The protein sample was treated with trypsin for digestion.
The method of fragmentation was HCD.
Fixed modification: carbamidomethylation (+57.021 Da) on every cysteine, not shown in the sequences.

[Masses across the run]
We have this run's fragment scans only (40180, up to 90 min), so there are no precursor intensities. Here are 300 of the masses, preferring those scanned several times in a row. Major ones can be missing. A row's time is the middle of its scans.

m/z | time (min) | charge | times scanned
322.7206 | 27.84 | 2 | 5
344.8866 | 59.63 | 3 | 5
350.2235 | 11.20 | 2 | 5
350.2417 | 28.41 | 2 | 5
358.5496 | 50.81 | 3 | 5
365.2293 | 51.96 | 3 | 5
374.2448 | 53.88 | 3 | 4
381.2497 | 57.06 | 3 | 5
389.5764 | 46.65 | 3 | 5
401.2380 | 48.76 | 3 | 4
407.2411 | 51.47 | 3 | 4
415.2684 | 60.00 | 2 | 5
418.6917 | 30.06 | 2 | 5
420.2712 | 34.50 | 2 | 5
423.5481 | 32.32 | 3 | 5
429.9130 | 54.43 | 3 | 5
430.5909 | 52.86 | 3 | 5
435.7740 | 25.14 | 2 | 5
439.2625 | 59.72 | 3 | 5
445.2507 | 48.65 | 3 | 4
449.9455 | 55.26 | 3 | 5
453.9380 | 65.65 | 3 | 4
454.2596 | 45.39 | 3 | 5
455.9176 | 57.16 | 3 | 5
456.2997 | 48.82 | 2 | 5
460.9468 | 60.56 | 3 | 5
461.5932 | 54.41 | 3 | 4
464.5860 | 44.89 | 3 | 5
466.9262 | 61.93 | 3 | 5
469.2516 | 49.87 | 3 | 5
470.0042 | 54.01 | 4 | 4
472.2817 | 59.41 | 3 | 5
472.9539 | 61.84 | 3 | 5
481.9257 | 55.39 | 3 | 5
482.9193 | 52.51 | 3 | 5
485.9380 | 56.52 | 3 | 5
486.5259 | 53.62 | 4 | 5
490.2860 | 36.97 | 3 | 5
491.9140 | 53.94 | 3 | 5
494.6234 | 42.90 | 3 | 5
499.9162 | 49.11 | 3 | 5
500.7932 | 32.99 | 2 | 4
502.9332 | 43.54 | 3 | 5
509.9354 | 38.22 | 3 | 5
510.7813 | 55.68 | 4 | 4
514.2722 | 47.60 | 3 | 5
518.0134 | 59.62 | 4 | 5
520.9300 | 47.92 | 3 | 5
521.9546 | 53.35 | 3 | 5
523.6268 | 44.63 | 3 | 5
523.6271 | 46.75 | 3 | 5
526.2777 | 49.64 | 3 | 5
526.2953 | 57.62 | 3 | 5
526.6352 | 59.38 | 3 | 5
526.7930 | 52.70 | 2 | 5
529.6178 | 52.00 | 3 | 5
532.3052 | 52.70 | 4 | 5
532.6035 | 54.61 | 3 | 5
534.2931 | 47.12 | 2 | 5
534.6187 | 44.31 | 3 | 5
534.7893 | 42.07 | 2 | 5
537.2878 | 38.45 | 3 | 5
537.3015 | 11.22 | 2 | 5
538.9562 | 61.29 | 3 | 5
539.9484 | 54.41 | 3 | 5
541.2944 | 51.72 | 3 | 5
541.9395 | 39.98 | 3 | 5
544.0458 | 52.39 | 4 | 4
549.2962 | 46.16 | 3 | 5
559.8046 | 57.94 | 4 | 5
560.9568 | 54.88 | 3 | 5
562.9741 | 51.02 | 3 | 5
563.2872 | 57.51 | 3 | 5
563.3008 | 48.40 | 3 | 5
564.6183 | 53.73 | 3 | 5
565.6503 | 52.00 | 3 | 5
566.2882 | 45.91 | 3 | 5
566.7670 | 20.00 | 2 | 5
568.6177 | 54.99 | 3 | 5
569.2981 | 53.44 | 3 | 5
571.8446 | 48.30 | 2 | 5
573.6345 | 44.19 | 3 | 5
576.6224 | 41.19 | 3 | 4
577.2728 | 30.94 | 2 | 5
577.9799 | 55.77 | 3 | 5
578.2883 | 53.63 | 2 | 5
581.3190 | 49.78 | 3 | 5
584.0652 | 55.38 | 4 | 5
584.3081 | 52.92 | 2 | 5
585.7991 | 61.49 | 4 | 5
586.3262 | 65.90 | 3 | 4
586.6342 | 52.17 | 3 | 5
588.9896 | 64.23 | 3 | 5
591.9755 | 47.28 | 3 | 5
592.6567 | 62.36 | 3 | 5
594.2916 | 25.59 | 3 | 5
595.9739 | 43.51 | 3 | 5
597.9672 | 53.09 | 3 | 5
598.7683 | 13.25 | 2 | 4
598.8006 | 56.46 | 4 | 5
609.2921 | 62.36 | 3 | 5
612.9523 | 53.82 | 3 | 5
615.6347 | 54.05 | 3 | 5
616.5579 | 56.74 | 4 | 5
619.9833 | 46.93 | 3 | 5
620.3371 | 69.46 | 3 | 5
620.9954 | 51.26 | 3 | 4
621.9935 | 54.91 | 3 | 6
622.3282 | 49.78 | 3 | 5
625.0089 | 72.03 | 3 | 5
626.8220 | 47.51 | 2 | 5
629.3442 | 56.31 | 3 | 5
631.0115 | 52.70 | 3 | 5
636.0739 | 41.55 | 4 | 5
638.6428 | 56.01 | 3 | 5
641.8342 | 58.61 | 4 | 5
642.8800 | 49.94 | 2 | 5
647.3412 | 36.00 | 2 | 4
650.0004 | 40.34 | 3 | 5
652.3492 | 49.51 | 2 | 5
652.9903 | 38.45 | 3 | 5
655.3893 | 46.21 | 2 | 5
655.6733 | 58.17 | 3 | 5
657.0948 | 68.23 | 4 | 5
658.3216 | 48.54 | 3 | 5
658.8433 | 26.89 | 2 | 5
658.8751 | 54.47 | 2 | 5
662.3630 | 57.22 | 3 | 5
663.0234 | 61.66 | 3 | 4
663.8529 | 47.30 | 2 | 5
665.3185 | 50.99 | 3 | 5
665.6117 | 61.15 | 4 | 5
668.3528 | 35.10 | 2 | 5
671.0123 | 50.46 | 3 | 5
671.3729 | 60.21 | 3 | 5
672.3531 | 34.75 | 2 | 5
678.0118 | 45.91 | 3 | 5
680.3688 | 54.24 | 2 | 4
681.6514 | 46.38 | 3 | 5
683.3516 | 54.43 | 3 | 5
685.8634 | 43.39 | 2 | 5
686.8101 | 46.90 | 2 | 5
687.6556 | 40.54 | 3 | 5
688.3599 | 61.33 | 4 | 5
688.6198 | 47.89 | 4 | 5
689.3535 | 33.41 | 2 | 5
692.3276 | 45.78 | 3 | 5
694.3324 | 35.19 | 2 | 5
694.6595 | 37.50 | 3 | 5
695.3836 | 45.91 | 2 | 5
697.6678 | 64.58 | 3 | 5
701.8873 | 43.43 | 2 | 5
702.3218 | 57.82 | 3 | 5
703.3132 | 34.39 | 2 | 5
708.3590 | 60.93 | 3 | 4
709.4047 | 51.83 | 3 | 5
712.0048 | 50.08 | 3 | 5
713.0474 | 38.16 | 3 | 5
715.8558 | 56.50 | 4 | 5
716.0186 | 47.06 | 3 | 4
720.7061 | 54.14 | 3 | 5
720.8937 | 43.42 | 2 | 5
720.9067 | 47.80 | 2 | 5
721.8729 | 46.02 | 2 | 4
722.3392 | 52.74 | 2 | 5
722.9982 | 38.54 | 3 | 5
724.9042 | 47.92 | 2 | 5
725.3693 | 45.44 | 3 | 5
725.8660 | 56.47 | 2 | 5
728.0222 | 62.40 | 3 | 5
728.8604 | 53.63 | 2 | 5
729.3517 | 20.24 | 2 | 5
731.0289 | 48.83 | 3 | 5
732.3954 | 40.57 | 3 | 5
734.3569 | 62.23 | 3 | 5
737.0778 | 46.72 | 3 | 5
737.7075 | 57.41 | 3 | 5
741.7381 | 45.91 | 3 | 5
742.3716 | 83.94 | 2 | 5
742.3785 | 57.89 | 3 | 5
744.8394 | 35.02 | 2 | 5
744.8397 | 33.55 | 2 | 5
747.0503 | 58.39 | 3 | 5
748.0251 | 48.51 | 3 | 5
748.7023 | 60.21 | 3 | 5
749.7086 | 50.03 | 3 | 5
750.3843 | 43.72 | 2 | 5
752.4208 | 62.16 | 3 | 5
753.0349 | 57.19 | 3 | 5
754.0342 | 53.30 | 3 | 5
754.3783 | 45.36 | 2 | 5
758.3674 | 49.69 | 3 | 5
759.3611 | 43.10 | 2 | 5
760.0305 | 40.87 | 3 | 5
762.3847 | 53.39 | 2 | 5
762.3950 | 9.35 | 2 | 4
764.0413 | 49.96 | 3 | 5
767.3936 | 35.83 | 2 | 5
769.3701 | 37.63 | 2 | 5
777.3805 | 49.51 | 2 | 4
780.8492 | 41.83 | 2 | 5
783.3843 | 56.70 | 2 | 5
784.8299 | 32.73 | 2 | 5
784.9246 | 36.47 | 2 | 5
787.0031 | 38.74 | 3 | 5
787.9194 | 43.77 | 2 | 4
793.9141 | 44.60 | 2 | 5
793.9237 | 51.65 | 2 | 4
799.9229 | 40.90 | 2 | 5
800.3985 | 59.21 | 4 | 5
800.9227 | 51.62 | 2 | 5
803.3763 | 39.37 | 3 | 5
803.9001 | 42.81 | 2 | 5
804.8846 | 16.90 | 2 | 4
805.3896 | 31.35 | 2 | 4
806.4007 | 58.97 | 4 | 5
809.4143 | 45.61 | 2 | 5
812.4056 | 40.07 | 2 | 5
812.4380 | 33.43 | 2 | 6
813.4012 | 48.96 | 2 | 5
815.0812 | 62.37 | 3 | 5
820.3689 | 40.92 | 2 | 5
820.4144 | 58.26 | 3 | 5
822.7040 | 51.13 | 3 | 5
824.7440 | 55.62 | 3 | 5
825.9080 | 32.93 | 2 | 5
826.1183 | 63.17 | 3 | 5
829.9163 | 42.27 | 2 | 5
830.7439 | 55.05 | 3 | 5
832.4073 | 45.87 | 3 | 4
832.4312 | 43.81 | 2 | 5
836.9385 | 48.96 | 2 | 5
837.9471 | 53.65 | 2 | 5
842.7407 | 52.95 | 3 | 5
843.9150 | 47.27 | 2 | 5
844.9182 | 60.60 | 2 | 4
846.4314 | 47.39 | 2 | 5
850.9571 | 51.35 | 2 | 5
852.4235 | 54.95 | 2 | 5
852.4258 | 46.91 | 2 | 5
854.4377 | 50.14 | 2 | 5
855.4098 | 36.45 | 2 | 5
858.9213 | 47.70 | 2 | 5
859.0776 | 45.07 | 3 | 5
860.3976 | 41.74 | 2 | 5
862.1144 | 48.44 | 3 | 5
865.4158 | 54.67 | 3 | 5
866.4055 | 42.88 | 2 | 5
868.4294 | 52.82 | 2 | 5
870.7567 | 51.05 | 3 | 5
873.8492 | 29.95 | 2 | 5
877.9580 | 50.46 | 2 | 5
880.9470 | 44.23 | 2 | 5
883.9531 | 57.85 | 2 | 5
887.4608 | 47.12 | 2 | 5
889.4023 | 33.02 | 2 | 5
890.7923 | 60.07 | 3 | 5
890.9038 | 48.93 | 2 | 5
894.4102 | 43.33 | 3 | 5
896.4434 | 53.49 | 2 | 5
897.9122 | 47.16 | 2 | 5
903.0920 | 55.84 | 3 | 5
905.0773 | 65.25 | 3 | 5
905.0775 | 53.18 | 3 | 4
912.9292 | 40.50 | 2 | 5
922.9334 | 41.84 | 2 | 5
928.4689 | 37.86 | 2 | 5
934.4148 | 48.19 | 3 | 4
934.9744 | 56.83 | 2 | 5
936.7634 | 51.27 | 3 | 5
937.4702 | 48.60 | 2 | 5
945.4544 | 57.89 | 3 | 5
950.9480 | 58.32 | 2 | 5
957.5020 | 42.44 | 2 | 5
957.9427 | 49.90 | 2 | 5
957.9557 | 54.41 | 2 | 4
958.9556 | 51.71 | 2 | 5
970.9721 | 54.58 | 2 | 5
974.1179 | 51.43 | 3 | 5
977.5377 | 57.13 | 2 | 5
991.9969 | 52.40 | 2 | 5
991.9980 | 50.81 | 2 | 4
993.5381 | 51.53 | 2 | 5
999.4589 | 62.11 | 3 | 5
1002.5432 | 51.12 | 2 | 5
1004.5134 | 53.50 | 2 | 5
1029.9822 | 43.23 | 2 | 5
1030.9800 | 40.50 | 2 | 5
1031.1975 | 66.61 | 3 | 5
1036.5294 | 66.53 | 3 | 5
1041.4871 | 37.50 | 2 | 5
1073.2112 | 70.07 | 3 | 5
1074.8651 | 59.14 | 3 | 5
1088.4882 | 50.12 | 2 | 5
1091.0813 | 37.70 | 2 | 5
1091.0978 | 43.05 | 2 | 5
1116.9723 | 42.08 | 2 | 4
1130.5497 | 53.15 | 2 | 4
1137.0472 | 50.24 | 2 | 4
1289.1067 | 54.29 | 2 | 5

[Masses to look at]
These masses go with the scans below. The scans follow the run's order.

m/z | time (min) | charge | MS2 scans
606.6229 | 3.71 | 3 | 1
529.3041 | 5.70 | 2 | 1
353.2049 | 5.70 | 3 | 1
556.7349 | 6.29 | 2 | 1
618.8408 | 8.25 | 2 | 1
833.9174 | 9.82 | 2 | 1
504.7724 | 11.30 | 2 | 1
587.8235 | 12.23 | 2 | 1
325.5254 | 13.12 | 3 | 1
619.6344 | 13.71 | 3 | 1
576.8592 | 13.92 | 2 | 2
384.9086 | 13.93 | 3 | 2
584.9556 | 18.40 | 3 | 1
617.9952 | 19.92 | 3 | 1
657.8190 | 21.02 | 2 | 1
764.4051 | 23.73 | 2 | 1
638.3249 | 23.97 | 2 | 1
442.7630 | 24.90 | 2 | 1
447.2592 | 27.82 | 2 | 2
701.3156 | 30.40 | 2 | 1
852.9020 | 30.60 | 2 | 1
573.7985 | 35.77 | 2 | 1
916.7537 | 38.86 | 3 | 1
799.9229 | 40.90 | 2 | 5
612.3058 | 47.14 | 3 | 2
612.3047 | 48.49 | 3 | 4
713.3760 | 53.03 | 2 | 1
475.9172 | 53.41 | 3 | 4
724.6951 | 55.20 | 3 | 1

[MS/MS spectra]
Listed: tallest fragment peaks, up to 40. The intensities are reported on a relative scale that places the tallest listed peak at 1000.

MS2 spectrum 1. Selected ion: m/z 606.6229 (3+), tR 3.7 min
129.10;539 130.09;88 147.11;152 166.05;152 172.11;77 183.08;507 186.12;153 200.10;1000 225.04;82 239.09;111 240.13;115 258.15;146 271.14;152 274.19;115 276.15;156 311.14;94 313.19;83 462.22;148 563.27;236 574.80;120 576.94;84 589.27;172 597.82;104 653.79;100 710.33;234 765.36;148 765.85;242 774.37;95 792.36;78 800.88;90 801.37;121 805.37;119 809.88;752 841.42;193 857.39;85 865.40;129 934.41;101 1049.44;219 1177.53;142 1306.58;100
Likeliest peptide: AQAQLEKDENQTGEEK
How sure: 99%
Fragment ions:
* 129.10 = y1-H2O
* 130.09 = y1-NH3
* 147.11 = y1
* 172.11 = a2
* 183.08 = b2-NH3
* 200.10 = b2
* 258.15 = y2-H2O
* 271.14 = b3
* 276.15 = y2
* 313.19 = internal-AQL
* 462.22 = y4
* 563.27 = y5
* 589.27 = y10^2
* 653.79 = y11^2
* 710.33 = y12^2
* 765.36 = y13-H2O^2
* 765.85 = y13-NH3^2
* 774.37 = y13^2
* 800.88 = y14-H2O^2
* 801.37 = y14-NH3^2
* 805.37 = y7
* 809.88 = y14^2
* 865.40 = y15-NH3^2
* 934.41 = y8
* 1049.44 = y9
* 1177.53 = y10
* 1306.58 = y11

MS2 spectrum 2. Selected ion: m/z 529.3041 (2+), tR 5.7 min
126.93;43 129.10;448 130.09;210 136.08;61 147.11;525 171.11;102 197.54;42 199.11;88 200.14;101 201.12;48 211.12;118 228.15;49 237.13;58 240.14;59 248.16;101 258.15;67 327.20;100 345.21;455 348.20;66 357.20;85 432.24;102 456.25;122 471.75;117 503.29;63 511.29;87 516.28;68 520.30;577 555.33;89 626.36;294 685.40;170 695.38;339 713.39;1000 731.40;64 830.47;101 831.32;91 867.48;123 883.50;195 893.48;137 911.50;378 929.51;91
Likeliest peptide: ARVEVASPTK
How sure: 99%
Fragment ions:
* 129.10 = y1-H2O
* 130.09 = y1-NH3
* 147.11 = y1
* 171.11 = internal-VA
* 199.11 = internal-PT
* 211.12 = b2-NH3
* 228.15 = b2
* 240.14 = internal-VAS-H2O
* 248.16 = y2
* 258.15 = internal-VAS
* 327.20 = y3-H2O
* 345.21 = y3
* 348.20 = b7-H2O^2
* 357.20 = b7^2
* 432.24 = y4
* 456.25 = b4
* 503.29 = y5
* 520.30 = parent-H2O^2
* 555.33 = b5
* 626.36 = b6
* 685.40 = a7
* 695.38 = b7-H2O
* 713.39 = b7
* 731.40 = y7
* 830.47 = y8
* 883.50 = a9
* 893.48 = b9-H2O
* 911.50 = b9

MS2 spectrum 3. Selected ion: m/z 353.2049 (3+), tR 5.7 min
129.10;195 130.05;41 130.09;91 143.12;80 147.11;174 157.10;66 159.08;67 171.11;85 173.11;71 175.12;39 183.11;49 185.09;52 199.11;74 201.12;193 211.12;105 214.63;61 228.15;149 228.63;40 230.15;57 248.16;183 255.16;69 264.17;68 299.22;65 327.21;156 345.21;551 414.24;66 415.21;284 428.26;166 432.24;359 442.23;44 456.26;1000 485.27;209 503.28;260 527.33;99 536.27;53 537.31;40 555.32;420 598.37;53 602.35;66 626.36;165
The same neutral mass as scan 2, at another charge and at about the same time. Shared peaks include that scan's b4, b5, b6, y1, y2, y3, y4 and y5.
Likeliest peptide: ARVEVASPTK
How sure: 99%
Fragment ions:
* 129.10 = y1-H2O
* 130.09 = y1-NH3
* 143.12 = internal-VA-CO
* 147.11 = y1
* 157.10 = internal-SP-CO
* 159.08 = internal-AS
* 171.11 = internal-VA
* 173.11 = y3^2
* 185.09 = internal-SP
* 199.11 = internal-PT
* 211.12 = b2-NH3
* 228.15 = b2
* 228.63 = b4^2
* 230.15 = y2-H2O
* 248.16 = y2
* 299.22 = a3
* 327.21 = b3
* 345.21 = y3
* 414.24 = y4-H2O
* 428.26 = a4
* 432.24 = y4
* 456.26 = b4
* 485.27 = y5-H2O
* 503.28 = y5
* 537.31 = b5-H2O
* 555.32 = b5
* 598.37 = a6
* 602.35 = y6
* 626.36 = b6

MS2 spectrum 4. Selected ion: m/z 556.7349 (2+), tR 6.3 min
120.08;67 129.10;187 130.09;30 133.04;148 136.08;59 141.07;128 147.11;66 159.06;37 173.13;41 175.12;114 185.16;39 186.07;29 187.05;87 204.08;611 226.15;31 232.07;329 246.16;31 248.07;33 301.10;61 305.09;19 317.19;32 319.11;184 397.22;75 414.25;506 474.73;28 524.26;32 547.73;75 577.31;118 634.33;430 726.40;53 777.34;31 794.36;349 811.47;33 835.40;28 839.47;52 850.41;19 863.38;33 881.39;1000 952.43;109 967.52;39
Likeliest peptide: CASCGYPAAR
How sure: 99%
Fragment ions:
* 133.04 = a1
* 136.08 = Imm-Y
* 175.12 = y1
* 204.08 = a2
* 232.07 = b2
* 246.16 = y2
* 248.07 = internal-SC
* 301.10 = b3-H2O
* 305.09 = internal-SCG
* 317.19 = y3
* 319.11 = b3
* 397.22 = y4-NH3
* 414.25 = y4
* 547.73 = parent-H2O^2
* 577.31 = y5
* 634.33 = y6
* 777.34 = y7-NH3
* 794.36 = y7
* 863.38 = y8-H2O
* 881.39 = y8
* 952.43 = y9

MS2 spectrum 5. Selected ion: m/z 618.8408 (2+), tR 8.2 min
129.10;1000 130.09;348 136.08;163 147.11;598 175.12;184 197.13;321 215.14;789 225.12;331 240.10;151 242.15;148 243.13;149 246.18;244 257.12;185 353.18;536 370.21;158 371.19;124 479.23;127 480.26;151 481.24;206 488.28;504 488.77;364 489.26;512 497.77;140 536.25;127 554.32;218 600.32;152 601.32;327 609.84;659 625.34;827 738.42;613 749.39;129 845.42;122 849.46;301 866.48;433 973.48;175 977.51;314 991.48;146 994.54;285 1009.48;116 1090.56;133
Likeliest peptide: ELQQLHNQVK
How sure: 99%
Fragment ions:
* 129.10 = y1-H2O
* 130.09 = y1-NH3
* 147.11 = y1
* 215.14 = a2
* 225.12 = b2-H2O
* 242.15 = internal-LQ
* 243.13 = b2
* 246.18 = y2
* 257.12 = internal-QQ
* 353.18 = b3-H2O
* 370.21 = internal-LQQ
* 371.19 = b3
* 479.23 = internal-HNQV
* 481.24 = b4-H2O
* 488.28 = y4
* 489.26 = y8-NH3^2
* 497.77 = y8^2
* 554.32 = y9^2
* 609.84 = parent-H2O^2
* 625.34 = y5
* 738.42 = y6
* 749.39 = b6
* 849.46 = y7-NH3
* 866.48 = y7
* 973.48 = b8-H2O
* 977.51 = y8-NH3
* 994.54 = y8
* 1090.56 = b9

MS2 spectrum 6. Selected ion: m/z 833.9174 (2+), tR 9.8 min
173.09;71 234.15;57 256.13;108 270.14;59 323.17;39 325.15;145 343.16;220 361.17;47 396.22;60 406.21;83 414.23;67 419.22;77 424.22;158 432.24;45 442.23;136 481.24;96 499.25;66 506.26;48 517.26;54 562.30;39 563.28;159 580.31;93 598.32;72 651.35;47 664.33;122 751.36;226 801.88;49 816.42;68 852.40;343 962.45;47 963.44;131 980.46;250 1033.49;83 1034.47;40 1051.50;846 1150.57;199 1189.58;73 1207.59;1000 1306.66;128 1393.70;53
Likeliest peptide: ATTSVGVAQTSTGSGQSK
How sure: 99%
Fragment ions:
* 173.09 = b2
* 234.15 = y2
* 256.13 = b3-H2O
* 343.16 = b4-H2O
* 361.17 = b4
* 419.22 = y4
* 442.23 = b5-H2O
* 499.25 = b6-H2O
* 506.26 = y5
* 517.26 = b6
* 563.28 = y6
* 598.32 = b7-H2O
* 664.33 = y7
* 751.36 = y8
* 852.40 = y9
* 962.45 = y10-H2O
* 963.44 = y10-NH3
* 980.46 = y10
* 1033.49 = y11-H2O
* 1034.47 = y11-NH3
* 1051.50 = y11
* 1150.57 = y12
* 1189.58 = y13-H2O
* 1207.59 = y13
* 1306.66 = y14
* 1393.70 = y15

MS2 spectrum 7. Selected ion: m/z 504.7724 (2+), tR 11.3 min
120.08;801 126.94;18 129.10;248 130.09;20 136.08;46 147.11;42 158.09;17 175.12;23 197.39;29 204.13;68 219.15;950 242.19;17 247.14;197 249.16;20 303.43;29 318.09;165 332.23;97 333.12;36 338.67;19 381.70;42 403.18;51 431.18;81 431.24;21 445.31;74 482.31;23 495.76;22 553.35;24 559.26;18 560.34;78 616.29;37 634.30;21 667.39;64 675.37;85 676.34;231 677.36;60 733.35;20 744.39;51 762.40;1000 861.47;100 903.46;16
Likeliest peptide: FVSDDLKGK
How sure: 99%
Fragment ions:
* 120.08 = Imm-F
* 129.10 = y1-H2O
* 130.09 = y1-NH3
* 147.11 = y1
* 204.13 = y2
* 219.15 = a2
* 242.19 = internal-LK
* 247.14 = b2
* 318.09 = internal-SDD
* 332.23 = y3
* 381.70 = y7^2
* 431.18 = internal-SDDL
* 431.24 = y8^2
* 445.31 = y4
* 560.34 = y5
* 675.37 = y6
* 744.39 = y7-H2O
* 762.40 = y7
* 861.47 = y8

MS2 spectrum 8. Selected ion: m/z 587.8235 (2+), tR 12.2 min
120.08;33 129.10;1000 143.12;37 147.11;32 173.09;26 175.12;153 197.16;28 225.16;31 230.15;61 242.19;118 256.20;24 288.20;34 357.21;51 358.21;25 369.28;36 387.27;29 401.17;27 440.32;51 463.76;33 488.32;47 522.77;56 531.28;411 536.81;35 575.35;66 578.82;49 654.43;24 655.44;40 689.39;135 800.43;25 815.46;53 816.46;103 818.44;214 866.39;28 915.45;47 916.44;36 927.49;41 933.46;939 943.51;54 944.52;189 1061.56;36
Likeliest peptide: LKDENSSLLR
How sure: 99%
Fragment ions:
* 175.12 = y1
* 225.16 = b2-NH3
* 242.19 = b2
* 288.20 = y2
* 357.21 = b3
* 488.32 = y4
* 522.77 = y9-NH3^2
* 531.28 = y9^2
* 575.35 = y5
* 578.82 = parent-H2O^2
* 689.39 = y6
* 800.43 = y7-H2O
* 818.44 = y7
* 915.45 = y8-H2O
* 916.44 = y8-NH3
* 933.46 = y8
* 1061.56 = y9

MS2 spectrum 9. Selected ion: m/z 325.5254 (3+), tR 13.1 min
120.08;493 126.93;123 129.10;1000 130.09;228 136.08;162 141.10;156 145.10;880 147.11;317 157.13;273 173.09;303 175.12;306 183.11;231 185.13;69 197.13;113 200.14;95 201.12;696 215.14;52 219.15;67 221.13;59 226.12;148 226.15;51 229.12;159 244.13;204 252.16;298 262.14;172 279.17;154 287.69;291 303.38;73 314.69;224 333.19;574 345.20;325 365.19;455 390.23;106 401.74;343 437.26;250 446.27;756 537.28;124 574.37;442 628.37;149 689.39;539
Likeliest peptide: TALDKLSAR
How sure: 99%
Fragment ions:
* 145.10 = a2
* 157.13 = internal-AL-CO
* 173.09 = b2
* 175.12 = y1
* 183.11 = internal-LS-H2O
* 185.13 = internal-AL
* 201.12 = internal-LS
* 229.12 = internal-LD
* 244.13 = internal-DK
* 279.17 = y5-NH3^2
* 287.69 = y5^2
* 333.19 = y3
* 345.20 = y6^2
* 401.74 = y7^2
* 437.26 = y8^2
* 446.27 = y4
* 574.37 = y5
* 689.39 = y6

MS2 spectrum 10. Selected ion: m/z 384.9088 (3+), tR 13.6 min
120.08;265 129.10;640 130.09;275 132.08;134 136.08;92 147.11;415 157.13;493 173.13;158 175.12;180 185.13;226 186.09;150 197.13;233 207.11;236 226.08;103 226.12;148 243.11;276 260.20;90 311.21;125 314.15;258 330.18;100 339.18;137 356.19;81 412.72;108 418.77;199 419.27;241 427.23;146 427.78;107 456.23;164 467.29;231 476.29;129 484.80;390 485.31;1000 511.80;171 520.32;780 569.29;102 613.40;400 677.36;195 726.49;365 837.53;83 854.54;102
Likeliest peptide: LANQIKPGAIK
How sure: 99%
Fragment ions:
* 129.10 = y1-H2O
* 130.09 = y1-NH3
* 147.11 = y1
* 157.13 = a2
* 185.13 = b2
* 186.09 = internal-AN
* 226.12 = internal-PGA
* 243.11 = internal-NQ
* 260.20 = y2
* 314.15 = internal-ANQ
* 356.19 = internal-NQI
* 419.27 = y8-NH3^2
* 427.23 = b4
* 427.78 = y8^2
* 476.29 = y9-NH3^2
* 484.80 = y9^2
* 485.31 = y5
* 511.80 = y10-NH3^2
* 520.32 = y10^2
* 613.40 = y6
* 726.49 = y7
* 837.53 = y8-NH3
* 854.54 = y8

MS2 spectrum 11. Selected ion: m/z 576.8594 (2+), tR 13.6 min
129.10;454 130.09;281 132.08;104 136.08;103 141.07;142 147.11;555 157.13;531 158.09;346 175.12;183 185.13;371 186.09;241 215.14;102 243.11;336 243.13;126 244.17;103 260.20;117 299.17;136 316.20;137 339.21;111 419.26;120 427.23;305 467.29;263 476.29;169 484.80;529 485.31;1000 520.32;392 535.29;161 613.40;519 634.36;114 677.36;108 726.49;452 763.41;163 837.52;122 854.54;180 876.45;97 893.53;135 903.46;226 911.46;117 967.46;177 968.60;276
Same neutral mass as scan 10, in a different charge state and at about the same time. The peaks in common include scan 10's y1, y2, y5, y6, y7, y8, y9^2 and y10^2.
Likeliest peptide: LANQIKPGAIK
How sure: 99%
Fragment ions:
* 129.10 = y1-H2O
* 130.09 = y1-NH3
* 147.11 = y1
* 157.13 = a2
* 185.13 = b2
* 260.20 = y2
* 299.17 = b3
* 419.26 = y8-NH3^2
* 427.23 = b4
* 476.29 = y9-NH3^2
* 484.80 = y9^2
* 485.31 = y5
* 520.32 = y10^2
* 613.40 = y6
* 726.49 = y7
* 837.52 = y8-NH3
* 854.54 = y8
* 893.53 = b9
Probably co-isolated: NAGM(ox)EVAM(ox)GLK (2+), giving b2 186.09, b3 243.11, y5 535.29, y6 634.36, y7 763.41, y9 967.46

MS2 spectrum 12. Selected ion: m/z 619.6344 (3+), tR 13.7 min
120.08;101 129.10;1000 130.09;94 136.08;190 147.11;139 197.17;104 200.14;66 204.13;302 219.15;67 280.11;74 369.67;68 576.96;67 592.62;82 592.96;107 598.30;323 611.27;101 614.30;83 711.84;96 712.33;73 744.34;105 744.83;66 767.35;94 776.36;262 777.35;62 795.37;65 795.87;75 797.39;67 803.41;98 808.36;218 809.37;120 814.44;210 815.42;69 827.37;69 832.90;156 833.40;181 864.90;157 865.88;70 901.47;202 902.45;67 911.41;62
Likeliest peptide: KIEGYM(ox)AM(ox)SPDRLEGK
How sure: 99%
Fragment ions:
* 129.10 = y1-H2O
* 130.09 = y1-NH3
* 136.08 = Imm-Y
* 147.11 = y1
* 204.13 = y2
* 369.67 = b6^2
* 598.30 = parent-CH4SO^3
* 776.36 = y14-CH4SO^2
* 808.36 = y14^2
* 809.37 = b7
* 814.44 = y7
* 827.37 = b14^2
* 832.90 = y15-CH4SO^2
* 833.40 = y15-CH4SO^2 13C
* 864.90 = y15^2
* 901.47 = y8

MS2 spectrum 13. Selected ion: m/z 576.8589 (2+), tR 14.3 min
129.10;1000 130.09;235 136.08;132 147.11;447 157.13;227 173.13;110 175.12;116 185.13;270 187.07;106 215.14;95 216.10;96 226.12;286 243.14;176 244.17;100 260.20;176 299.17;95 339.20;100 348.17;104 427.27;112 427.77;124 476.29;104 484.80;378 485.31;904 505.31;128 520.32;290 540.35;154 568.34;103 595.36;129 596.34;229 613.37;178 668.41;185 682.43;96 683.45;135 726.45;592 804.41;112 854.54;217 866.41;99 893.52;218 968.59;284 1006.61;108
The same precursor as scan 11. Shared peaks include scan 11's b3, b9, y1, y2, y5, y8, y9^2 and y10^2.
Likeliest peptide: LANQIKPGAIK
How sure: 99%
Fragment ions:
* 129.10 = y1-H2O
* 130.09 = y1-NH3
* 147.11 = y1
* 157.13 = a2
* 185.13 = b2
* 226.12 = internal-PGA
* 260.20 = y2
* 299.17 = b3
* 339.20 = internal-PGAI
* 427.77 = y8^2
* 476.29 = y9-NH3^2
* 484.80 = y9^2
* 485.31 = y5
* 520.32 = y10^2
* 568.34 = parent-NH3^2
* 668.41 = b6
* 854.54 = y8
* 893.52 = b9
* 968.59 = y9
* 1006.61 = b10

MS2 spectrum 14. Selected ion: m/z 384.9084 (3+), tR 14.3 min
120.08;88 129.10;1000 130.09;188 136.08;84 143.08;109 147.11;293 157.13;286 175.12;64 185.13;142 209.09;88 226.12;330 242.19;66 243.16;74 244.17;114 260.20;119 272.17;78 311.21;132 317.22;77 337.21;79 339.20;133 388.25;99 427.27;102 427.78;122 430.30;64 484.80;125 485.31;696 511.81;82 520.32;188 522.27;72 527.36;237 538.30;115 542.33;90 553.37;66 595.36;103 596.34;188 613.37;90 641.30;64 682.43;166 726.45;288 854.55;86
Same neutral mass as scan 13, in a different charge state and at about the same time. Shared peaks include that scan's b2, y1, y2, y5, y8, y8^2, y9^2 and y10^2.
Likeliest peptide: LANQIKPGAIK
How sure: 99%
Fragment ions:
* 129.10 = y1-H2O
* 130.09 = y1-NH3
* 147.11 = y1
* 157.13 = a2
* 185.13 = b2
* 226.12 = internal-PGA
* 242.19 = y2-H2O
* 243.16 = y5^2
* 260.20 = y2
* 339.20 = internal-PGAI
* 388.25 = y4
* 427.78 = y8^2
* 484.80 = y9^2
* 485.31 = y5
* 511.81 = y10-NH3^2
* 520.32 = y10^2
* 854.55 = y8

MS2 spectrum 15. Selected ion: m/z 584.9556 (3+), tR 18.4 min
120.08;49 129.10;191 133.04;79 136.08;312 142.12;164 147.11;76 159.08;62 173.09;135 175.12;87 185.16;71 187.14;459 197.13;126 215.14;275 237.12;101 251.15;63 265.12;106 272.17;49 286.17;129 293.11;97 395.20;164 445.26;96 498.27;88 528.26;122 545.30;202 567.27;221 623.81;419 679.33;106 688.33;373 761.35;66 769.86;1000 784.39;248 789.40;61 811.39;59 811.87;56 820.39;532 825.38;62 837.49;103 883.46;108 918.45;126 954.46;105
Likeliest peptide: ITYELTQDTQDRNR
How sure: 99%
Fragment ions:
* 136.08 = Imm-Y
* 175.12 = y1
* 187.14 = a2
* 197.13 = b2-H2O
* 215.14 = b2
* 237.12 = internal-TY-CO
* 265.12 = internal-TY
* 293.11 = internal-YE
* 395.20 = y6^2
* 445.26 = y3
* 567.27 = y9^2
* 623.81 = y10^2
* 679.33 = y11-H2O^2
* 688.33 = y11^2
* 761.35 = y12-NH3^2
* 769.86 = y12^2
* 789.40 = y6
* 811.39 = y13-H2O^2
* 811.87 = y13-NH3^2
* 820.39 = y13^2

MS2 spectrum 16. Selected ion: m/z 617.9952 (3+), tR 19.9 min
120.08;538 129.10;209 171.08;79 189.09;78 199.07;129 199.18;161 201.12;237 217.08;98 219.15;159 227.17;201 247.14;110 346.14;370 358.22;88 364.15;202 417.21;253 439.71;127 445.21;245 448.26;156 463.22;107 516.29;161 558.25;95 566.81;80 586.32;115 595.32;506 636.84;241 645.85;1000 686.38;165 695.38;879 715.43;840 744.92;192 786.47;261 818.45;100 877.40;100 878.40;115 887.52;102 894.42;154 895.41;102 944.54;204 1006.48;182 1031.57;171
Likeliest peptide: unknown

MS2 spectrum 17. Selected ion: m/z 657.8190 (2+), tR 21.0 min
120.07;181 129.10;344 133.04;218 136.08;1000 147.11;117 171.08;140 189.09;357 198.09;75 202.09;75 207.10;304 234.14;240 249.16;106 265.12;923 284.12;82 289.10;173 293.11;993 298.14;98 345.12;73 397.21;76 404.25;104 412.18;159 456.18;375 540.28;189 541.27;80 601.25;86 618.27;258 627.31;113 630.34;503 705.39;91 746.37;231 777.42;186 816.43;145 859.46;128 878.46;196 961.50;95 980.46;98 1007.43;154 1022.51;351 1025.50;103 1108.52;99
Likeliest peptide: YEYIKPDAQST
How sure: 90%
Fragment ions:
* 120.07 = y1
* 136.08 = Imm-Y
* 189.09 = y2-H2O
* 207.10 = y2
* 265.12 = a2
* 284.12 = internal-PDA
* 293.11 = b2
* 456.18 = b3
* 601.25 = y6-NH3
* 618.27 = y6
* 746.37 = y7
* 859.46 = y8
* 980.46 = b8
* 1022.51 = y9
* 1108.52 = b9

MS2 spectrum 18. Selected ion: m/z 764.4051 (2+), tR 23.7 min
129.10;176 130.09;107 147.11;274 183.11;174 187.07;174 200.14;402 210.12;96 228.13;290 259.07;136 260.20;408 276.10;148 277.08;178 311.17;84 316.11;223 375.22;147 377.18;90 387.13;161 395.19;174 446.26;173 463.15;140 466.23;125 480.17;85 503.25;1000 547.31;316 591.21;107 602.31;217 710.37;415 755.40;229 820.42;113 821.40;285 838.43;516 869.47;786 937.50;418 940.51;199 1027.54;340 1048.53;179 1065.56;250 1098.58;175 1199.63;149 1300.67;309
Likeliest peptide: QVTTASAPAVVPSGDK
How sure: 99%
Fragment ions:
* 129.10 = y1-H2O
* 130.09 = y1-NH3
* 147.11 = y1
* 200.14 = a2
* 210.12 = b2-H2O
* 228.13 = b2
* 311.17 = b3-H2O
* 503.25 = y5
* 602.31 = y6
* 755.40 = parent-H2O^2
* 869.47 = y9
* 940.51 = y10
* 1027.54 = y11
* 1098.58 = y12
* 1199.63 = y13
* 1300.67 = y14

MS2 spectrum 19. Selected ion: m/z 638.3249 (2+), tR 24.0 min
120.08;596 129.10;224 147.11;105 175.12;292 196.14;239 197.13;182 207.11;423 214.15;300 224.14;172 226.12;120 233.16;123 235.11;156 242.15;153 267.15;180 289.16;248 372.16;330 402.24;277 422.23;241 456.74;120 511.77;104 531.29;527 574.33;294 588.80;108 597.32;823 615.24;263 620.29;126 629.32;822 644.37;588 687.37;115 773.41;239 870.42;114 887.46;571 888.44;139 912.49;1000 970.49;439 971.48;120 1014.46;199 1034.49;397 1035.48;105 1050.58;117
Likeliest peptide: QLM(ox)NEIEINR
How sure: 99%
Fragment ions:
* 175.12 = y1
* 214.15 = a2
* 224.14 = b2-H2O
* 242.15 = b2
* 289.16 = y2
* 372.16 = b3-NH3
* 402.24 = y3
* 531.29 = y4
* 615.24 = b5-NH3
* 629.32 = parent-H2O^2
* 644.37 = y5
* 773.41 = y6
* 870.42 = y7-NH3
* 887.46 = y7
* 970.49 = y8-CH4SO
* 1034.49 = y8

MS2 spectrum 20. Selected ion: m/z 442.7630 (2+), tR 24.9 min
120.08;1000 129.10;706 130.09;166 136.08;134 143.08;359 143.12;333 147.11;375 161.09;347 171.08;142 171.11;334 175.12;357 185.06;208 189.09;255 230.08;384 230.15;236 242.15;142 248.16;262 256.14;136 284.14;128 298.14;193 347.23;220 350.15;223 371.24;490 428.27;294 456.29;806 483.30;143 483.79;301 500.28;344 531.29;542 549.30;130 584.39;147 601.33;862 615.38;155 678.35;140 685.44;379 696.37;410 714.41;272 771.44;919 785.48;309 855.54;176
Likeliest peptide: LGLTEPVR
How sure: 99%
Fragment ions:
* 143.12 = a2
* 171.11 = b2
* 175.12 = y1
* 371.24 = y3
* 500.28 = y4
* 601.33 = y5
* 714.41 = y6
* 771.44 = y7

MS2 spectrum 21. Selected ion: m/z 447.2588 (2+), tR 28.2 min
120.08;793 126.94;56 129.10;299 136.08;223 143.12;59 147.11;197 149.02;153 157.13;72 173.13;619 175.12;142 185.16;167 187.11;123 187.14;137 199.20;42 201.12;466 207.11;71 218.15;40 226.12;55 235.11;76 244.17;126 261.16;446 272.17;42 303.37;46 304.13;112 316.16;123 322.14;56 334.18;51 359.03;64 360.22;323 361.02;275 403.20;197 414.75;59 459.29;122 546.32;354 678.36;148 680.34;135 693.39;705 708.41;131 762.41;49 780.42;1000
Likeliest peptide: ISFSVVNK
How sure: 99%
Fragment ions:
* 120.08 = Imm-F
* 129.10 = y1-H2O
* 147.11 = y1
* 173.13 = a2
* 187.11 = internal-SV
* 201.12 = b2
* 207.11 = internal-SF-CO
* 235.11 = internal-SF
* 261.16 = y2
* 304.13 = internal-SFS-H2O
* 316.16 = internal-FSV-H2O
* 322.14 = internal-SFS
* 334.18 = internal-FSV
* 360.22 = y3
* 459.29 = y4
* 546.32 = y5
* 693.39 = y6
* 762.41 = y7-H2O
* 780.42 = y7

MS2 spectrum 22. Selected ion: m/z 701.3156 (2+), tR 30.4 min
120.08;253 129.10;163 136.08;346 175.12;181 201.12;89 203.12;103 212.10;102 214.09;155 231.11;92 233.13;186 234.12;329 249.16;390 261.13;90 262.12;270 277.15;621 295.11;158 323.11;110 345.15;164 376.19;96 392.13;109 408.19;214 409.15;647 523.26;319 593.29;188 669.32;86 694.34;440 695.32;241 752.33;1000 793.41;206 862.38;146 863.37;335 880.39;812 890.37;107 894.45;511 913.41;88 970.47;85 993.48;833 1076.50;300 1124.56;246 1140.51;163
Likeliest peptide: NFM(ox)IQGGDFSNR
How sure: 99%
Fragment ions:
* 120.08 = Imm-F
* 175.12 = y1
* 233.13 = internal-M(ox)I-CO
* 234.12 = a2
* 261.13 = internal-M(ox)I
* 262.12 = b2
* 295.11 = internal-FM(ox)
* 345.15 = b3-CH4SO
* 376.19 = y3
* 392.13 = b3-NH3
* 408.19 = internal-FM(ox)I
* 409.15 = b3
* 523.26 = y4
* 669.32 = parent-CH4SO^2
* 752.33 = y7
* 862.38 = y8-H2O
* 863.37 = y8-NH3
* 880.39 = y8
* 993.48 = y9
* 1140.51 = y10

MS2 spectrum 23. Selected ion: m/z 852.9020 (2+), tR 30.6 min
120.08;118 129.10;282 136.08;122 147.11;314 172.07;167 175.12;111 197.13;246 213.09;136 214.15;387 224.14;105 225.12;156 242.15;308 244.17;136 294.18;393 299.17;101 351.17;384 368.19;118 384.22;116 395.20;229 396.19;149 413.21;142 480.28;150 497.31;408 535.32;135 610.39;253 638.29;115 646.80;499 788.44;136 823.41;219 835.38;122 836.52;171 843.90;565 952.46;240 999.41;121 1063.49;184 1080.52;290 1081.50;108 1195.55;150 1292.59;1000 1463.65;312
Likeliest peptide: QLGNPDQECQQIFK
How sure: 99%
Fragment ions:
* 120.08 = Imm-F
* 129.10 = y1-H2O
* 147.11 = y1
* 172.07 = internal-GN
* 213.09 = internal-PD
* 214.15 = a2
* 224.14 = b2-H2O
* 225.12 = b2-NH3
* 242.15 = b2
* 294.18 = y2
* 299.17 = b3
* 395.20 = b4-H2O
* 396.19 = b4-NH3
* 413.21 = b4
* 535.32 = y4
* 638.29 = y10-NH3^2
* 646.80 = y10^2
* 823.41 = y6
* 843.90 = parent-H2O^2
* 952.46 = y7
* 1063.49 = y8-NH3
* 1080.52 = y8
* 1195.55 = y9
* 1292.59 = y10
* 1463.65 = y12

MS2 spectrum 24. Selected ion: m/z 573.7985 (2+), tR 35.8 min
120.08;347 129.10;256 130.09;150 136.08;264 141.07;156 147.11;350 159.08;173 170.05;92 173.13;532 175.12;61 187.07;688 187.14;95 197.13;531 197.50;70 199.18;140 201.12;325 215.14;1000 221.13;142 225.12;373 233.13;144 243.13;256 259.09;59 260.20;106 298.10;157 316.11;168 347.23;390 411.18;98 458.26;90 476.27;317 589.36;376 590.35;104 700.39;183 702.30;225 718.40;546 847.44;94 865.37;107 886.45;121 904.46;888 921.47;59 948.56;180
Likeliest peptide: ELGEELESLK
How sure: 99%
Fragment ions:
* 129.10 = y1-H2O
* 130.09 = y1-NH3
* 147.11 = y1
* 159.08 = internal-GE-CO
* 173.13 = internal-SL-CO
* 187.07 = internal-GE
* 201.12 = internal-SL
* 215.14 = a2
* 225.12 = b2-H2O
* 243.13 = b2
* 259.09 = internal-EE
* 260.20 = y2
* 298.10 = internal-GEE-H2O
* 316.11 = internal-GEE
* 347.23 = y3
* 411.18 = b4-H2O
* 458.26 = y4-H2O
* 476.27 = y4
* 589.36 = y5
* 700.39 = y6-H2O
* 718.40 = y6
* 847.44 = y7
* 886.45 = y8-H2O
* 904.46 = y8

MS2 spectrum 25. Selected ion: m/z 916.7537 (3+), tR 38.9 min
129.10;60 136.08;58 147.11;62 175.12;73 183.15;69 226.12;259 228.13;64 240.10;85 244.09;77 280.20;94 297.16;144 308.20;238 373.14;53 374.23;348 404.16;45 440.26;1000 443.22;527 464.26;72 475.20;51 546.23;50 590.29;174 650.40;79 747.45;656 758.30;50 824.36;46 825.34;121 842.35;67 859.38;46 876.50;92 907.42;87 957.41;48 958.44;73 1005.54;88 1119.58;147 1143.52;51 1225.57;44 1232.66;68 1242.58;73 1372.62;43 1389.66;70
Likeliest peptide: QQEEGGNVDDDEQALNEEPPIPPAR as its M+1 isotope
How sure: 90%
Fragment ions:
* 175.12 = y1
* 228.13 = internal-LN
* 240.10 = b2-NH3
* 244.09 = internal-NE
* 308.20 = internal-PPI
* 373.14 = internal-DEQ
* 374.23 = y7^2
* 440.26 = y4
* 650.40 = y6
* 747.45 = y7
* 825.34 = b8-NH3
* 876.50 = y8
* 1005.54 = y9
* 1119.58 = y10
* 1232.66 = y11

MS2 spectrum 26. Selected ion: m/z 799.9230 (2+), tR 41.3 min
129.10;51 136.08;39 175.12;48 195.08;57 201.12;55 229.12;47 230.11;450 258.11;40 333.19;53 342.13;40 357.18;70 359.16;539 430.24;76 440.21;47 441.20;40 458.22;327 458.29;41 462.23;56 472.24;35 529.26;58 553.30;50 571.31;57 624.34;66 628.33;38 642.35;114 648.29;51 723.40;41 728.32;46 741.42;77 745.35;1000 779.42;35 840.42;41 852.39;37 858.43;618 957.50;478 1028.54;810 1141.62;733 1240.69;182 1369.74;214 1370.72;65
Likeliest peptide: TQEVIAVLPGEQ(deam)GTR
How sure: 99%
Fragment ions:
* 175.12 = y1
* 201.12 = internal-EV-CO
* 229.12 = internal-EV
* 230.11 = b2
* 258.11 = internal-QE
* 333.19 = y3
* 342.13 = b3-NH3
* 357.18 = internal-QEV
* 359.16 = b3
* 440.21 = b4-H2O
* 441.20 = b4-NH3
* 458.22 = b4
* 462.23 = y4
* 553.30 = b5-H2O
* 571.31 = b5
* 624.34 = b6-H2O
* 642.35 = b6
* 648.29 = y6
* 723.40 = b7-H2O
* 728.32 = y7-NH3
* 741.42 = b7
* 745.35 = y7
* 840.42 = y8-H2O
* 858.43 = y8
* 957.50 = y9
* 1028.54 = y10
* 1141.62 = y11
* 1240.69 = y12
* 1369.74 = y13

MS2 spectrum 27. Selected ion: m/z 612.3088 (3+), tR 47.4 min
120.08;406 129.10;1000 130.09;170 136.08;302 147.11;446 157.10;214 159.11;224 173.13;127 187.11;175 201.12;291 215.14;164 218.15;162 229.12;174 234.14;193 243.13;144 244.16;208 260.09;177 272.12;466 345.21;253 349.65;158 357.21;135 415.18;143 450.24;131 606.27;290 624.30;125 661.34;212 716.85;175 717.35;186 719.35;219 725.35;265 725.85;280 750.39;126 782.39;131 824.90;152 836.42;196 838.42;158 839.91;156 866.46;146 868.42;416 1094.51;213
Likeliest peptide: VGDIEVKDLM(ox)IGDEASK
How sure: 99%
Fragment ions:
* 129.10 = a2
* 130.09 = y1-NH3
* 147.11 = y1
* 157.10 = b2
* 201.12 = internal-DI-CO
* 215.14 = internal-IE-CO
* 229.12 = internal-DI
* 234.14 = y2
* 243.13 = internal-IE
* 272.12 = b3
* 357.21 = internal-EVK
* 415.18 = internal-GDIE
* 606.27 = y6
* 661.34 = y12^2
* 716.85 = y13-H2O^2
* 717.35 = y13-NH3^2
* 719.35 = y7
* 725.85 = y13^2
* 782.39 = y14^2
* 836.42 = y16-CH4SO^2
* 838.42 = b8-H2O
* 839.91 = y15^2
* 868.42 = y16^2
* 1094.51 = y10

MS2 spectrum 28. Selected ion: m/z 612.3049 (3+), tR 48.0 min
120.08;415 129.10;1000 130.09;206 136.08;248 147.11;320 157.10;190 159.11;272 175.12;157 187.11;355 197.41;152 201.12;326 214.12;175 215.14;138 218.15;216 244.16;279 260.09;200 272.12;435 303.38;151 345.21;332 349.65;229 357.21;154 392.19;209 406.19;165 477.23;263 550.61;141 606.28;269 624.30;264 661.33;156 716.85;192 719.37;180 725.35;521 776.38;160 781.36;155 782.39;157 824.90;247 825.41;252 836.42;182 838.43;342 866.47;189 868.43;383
The same precursor as scan 27. Recurring here: that scan's b2, b3, y1, y6, y7, y12^2, y14^2 and y16^2.
Likeliest peptide: VGDIEVKDLM(ox)IGDEASK
How sure: 90%
Fragment ions:
* 129.10 = a2
* 130.09 = y1-NH3
* 147.11 = y1
* 157.10 = b2
* 272.12 = b3
* 357.21 = internal-EVK
* 606.28 = y6
* 661.33 = y12^2
* 716.85 = y13-H2O^2
* 719.37 = y7
* 782.39 = y14^2
* 836.42 = y16-CH4SO^2
* 838.43 = b8-H2O
* 868.43 = y16^2

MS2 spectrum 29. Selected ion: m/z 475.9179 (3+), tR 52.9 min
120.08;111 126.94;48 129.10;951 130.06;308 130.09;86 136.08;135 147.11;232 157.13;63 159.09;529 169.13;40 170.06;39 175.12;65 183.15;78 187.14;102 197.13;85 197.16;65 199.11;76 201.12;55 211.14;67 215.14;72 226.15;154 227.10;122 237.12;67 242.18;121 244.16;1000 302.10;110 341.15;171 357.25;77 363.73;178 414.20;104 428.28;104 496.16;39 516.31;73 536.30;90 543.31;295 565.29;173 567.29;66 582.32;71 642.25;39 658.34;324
Likeliest peptide: KLPENWDDALPK
How sure: 99%
Fragment ions:
* 129.10 = y1-H2O
* 130.09 = y1-NH3
* 147.11 = y1
* 159.09 = Imm-W
* 183.15 = internal-LP-CO
* 199.11 = internal-PE-CO
* 211.14 = internal-LP
* 226.15 = y2-H2O
* 227.10 = internal-PE
* 242.18 = b2
* 244.16 = y2
* 302.10 = internal-DDA
* 341.15 = internal-PEN
* 357.25 = y3
* 414.20 = y7-NH3^2
* 428.28 = y4
* 543.31 = y5
* 565.29 = b5-NH3
* 582.32 = b5
* 642.25 = internal-PENWD
* 658.34 = y6

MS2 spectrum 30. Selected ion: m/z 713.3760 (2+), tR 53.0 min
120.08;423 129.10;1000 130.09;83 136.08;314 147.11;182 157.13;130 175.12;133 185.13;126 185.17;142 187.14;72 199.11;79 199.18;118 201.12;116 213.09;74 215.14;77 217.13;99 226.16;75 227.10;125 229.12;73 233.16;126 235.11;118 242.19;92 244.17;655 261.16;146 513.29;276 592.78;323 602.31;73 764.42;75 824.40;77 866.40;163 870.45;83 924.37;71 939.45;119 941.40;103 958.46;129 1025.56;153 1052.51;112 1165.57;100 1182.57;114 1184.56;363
Same neutral mass as scan 29, at another charge and at about the same time. Recurring here: that scan's b2, y1 and y2.
Likeliest peptide: KLPENWDDALPK
How sure: 90%
Fragment ions:
* 129.10 = y1-H2O
* 130.09 = y1-NH3
* 147.11 = y1
* 226.16 = y2-H2O
* 242.19 = b2
* 244.17 = y2
* 592.78 = y10^2
* 866.40 = b7-NH3
* 958.46 = y8
* 1182.57 = b10
* 1184.56 = y10

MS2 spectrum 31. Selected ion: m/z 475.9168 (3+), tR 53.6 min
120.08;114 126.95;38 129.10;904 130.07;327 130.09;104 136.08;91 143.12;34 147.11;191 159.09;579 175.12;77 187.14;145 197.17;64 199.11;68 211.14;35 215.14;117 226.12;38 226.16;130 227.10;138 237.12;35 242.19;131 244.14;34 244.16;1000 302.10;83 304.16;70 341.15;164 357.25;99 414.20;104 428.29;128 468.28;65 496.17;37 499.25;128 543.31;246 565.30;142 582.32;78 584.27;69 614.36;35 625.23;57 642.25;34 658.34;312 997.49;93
The same precursor as scan 29. Recurring here: that scan's b2, b5, y1, y2, y3, y4, y5 and y6.
Likeliest peptide: KLPENWDDALPK
How sure: 99%
Fragment ions:
* 129.10 = y1-H2O
* 130.09 = y1-NH3
* 147.11 = y1
* 159.09 = Imm-W
* 199.11 = internal-PE-CO
* 211.14 = internal-LP
* 226.16 = y2-H2O
* 227.10 = internal-PE
* 242.19 = b2
* 244.16 = y2
* 302.10 = internal-DDA
* 341.15 = internal-PEN
* 357.25 = y3
* 414.20 = y7-NH3^2
* 428.29 = y4
* 468.28 = b4
* 543.31 = y5
* 582.32 = b5
* 584.27 = y10-NH3^2
* 658.34 = y6

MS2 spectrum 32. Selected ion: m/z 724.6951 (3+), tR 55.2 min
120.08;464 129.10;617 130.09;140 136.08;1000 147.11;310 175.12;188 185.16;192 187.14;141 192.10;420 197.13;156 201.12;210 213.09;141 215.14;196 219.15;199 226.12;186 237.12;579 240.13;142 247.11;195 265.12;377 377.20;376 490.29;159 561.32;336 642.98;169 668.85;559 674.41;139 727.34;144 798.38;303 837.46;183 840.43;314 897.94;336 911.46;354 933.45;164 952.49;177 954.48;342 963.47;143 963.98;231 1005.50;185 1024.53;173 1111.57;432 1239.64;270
Likeliest peptide: unknown

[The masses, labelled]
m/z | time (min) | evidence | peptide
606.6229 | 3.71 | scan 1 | AQAQLEKDENQTGEEK
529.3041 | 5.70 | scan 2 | ARVEVASPTK
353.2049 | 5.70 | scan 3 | ARVEVASPTK
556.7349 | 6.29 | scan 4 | CASCGYPAAR
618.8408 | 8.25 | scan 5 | ELQQLHNQVK
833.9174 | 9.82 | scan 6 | ATTSVGVAQTSTGSGQSK
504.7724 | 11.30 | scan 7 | FVSDDLKGK
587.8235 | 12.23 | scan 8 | LKDENSSLLR
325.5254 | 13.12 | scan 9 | TALDKLSAR
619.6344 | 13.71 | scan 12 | KIEGYM(ox)AM(ox)SPDRLEGK
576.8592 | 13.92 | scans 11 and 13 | LANQIKPGAIK
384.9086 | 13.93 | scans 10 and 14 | LANQIKPGAIK
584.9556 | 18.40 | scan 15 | ITYELTQDTQDRNR
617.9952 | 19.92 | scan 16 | unknown
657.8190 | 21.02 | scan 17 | YEYIKPDAQST
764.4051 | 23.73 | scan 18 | QVTTASAPAVVPSGDK
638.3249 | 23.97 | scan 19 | QLM(ox)NEIEINR
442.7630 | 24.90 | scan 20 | LGLTEPVR
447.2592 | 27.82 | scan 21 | ISFSVVNK
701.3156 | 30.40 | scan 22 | NFM(ox)IQGGDFSNR
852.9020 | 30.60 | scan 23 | QLGNPDQECQQIFK
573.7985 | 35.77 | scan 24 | ELGEELESLK
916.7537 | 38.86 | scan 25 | QQEEGGNVDDDEQALNEEPPIPPAR as its M+1 isotope
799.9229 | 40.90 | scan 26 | TQEVIAVLPGEQ(deam)GTR
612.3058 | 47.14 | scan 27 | VGDIEVKDLM(ox)IGDEASK
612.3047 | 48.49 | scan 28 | VGDIEVKDLM(ox)IGDEASK
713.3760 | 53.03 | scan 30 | KLPENWDDALPK
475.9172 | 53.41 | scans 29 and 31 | KLPENWDDALPK
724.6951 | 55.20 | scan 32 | unknown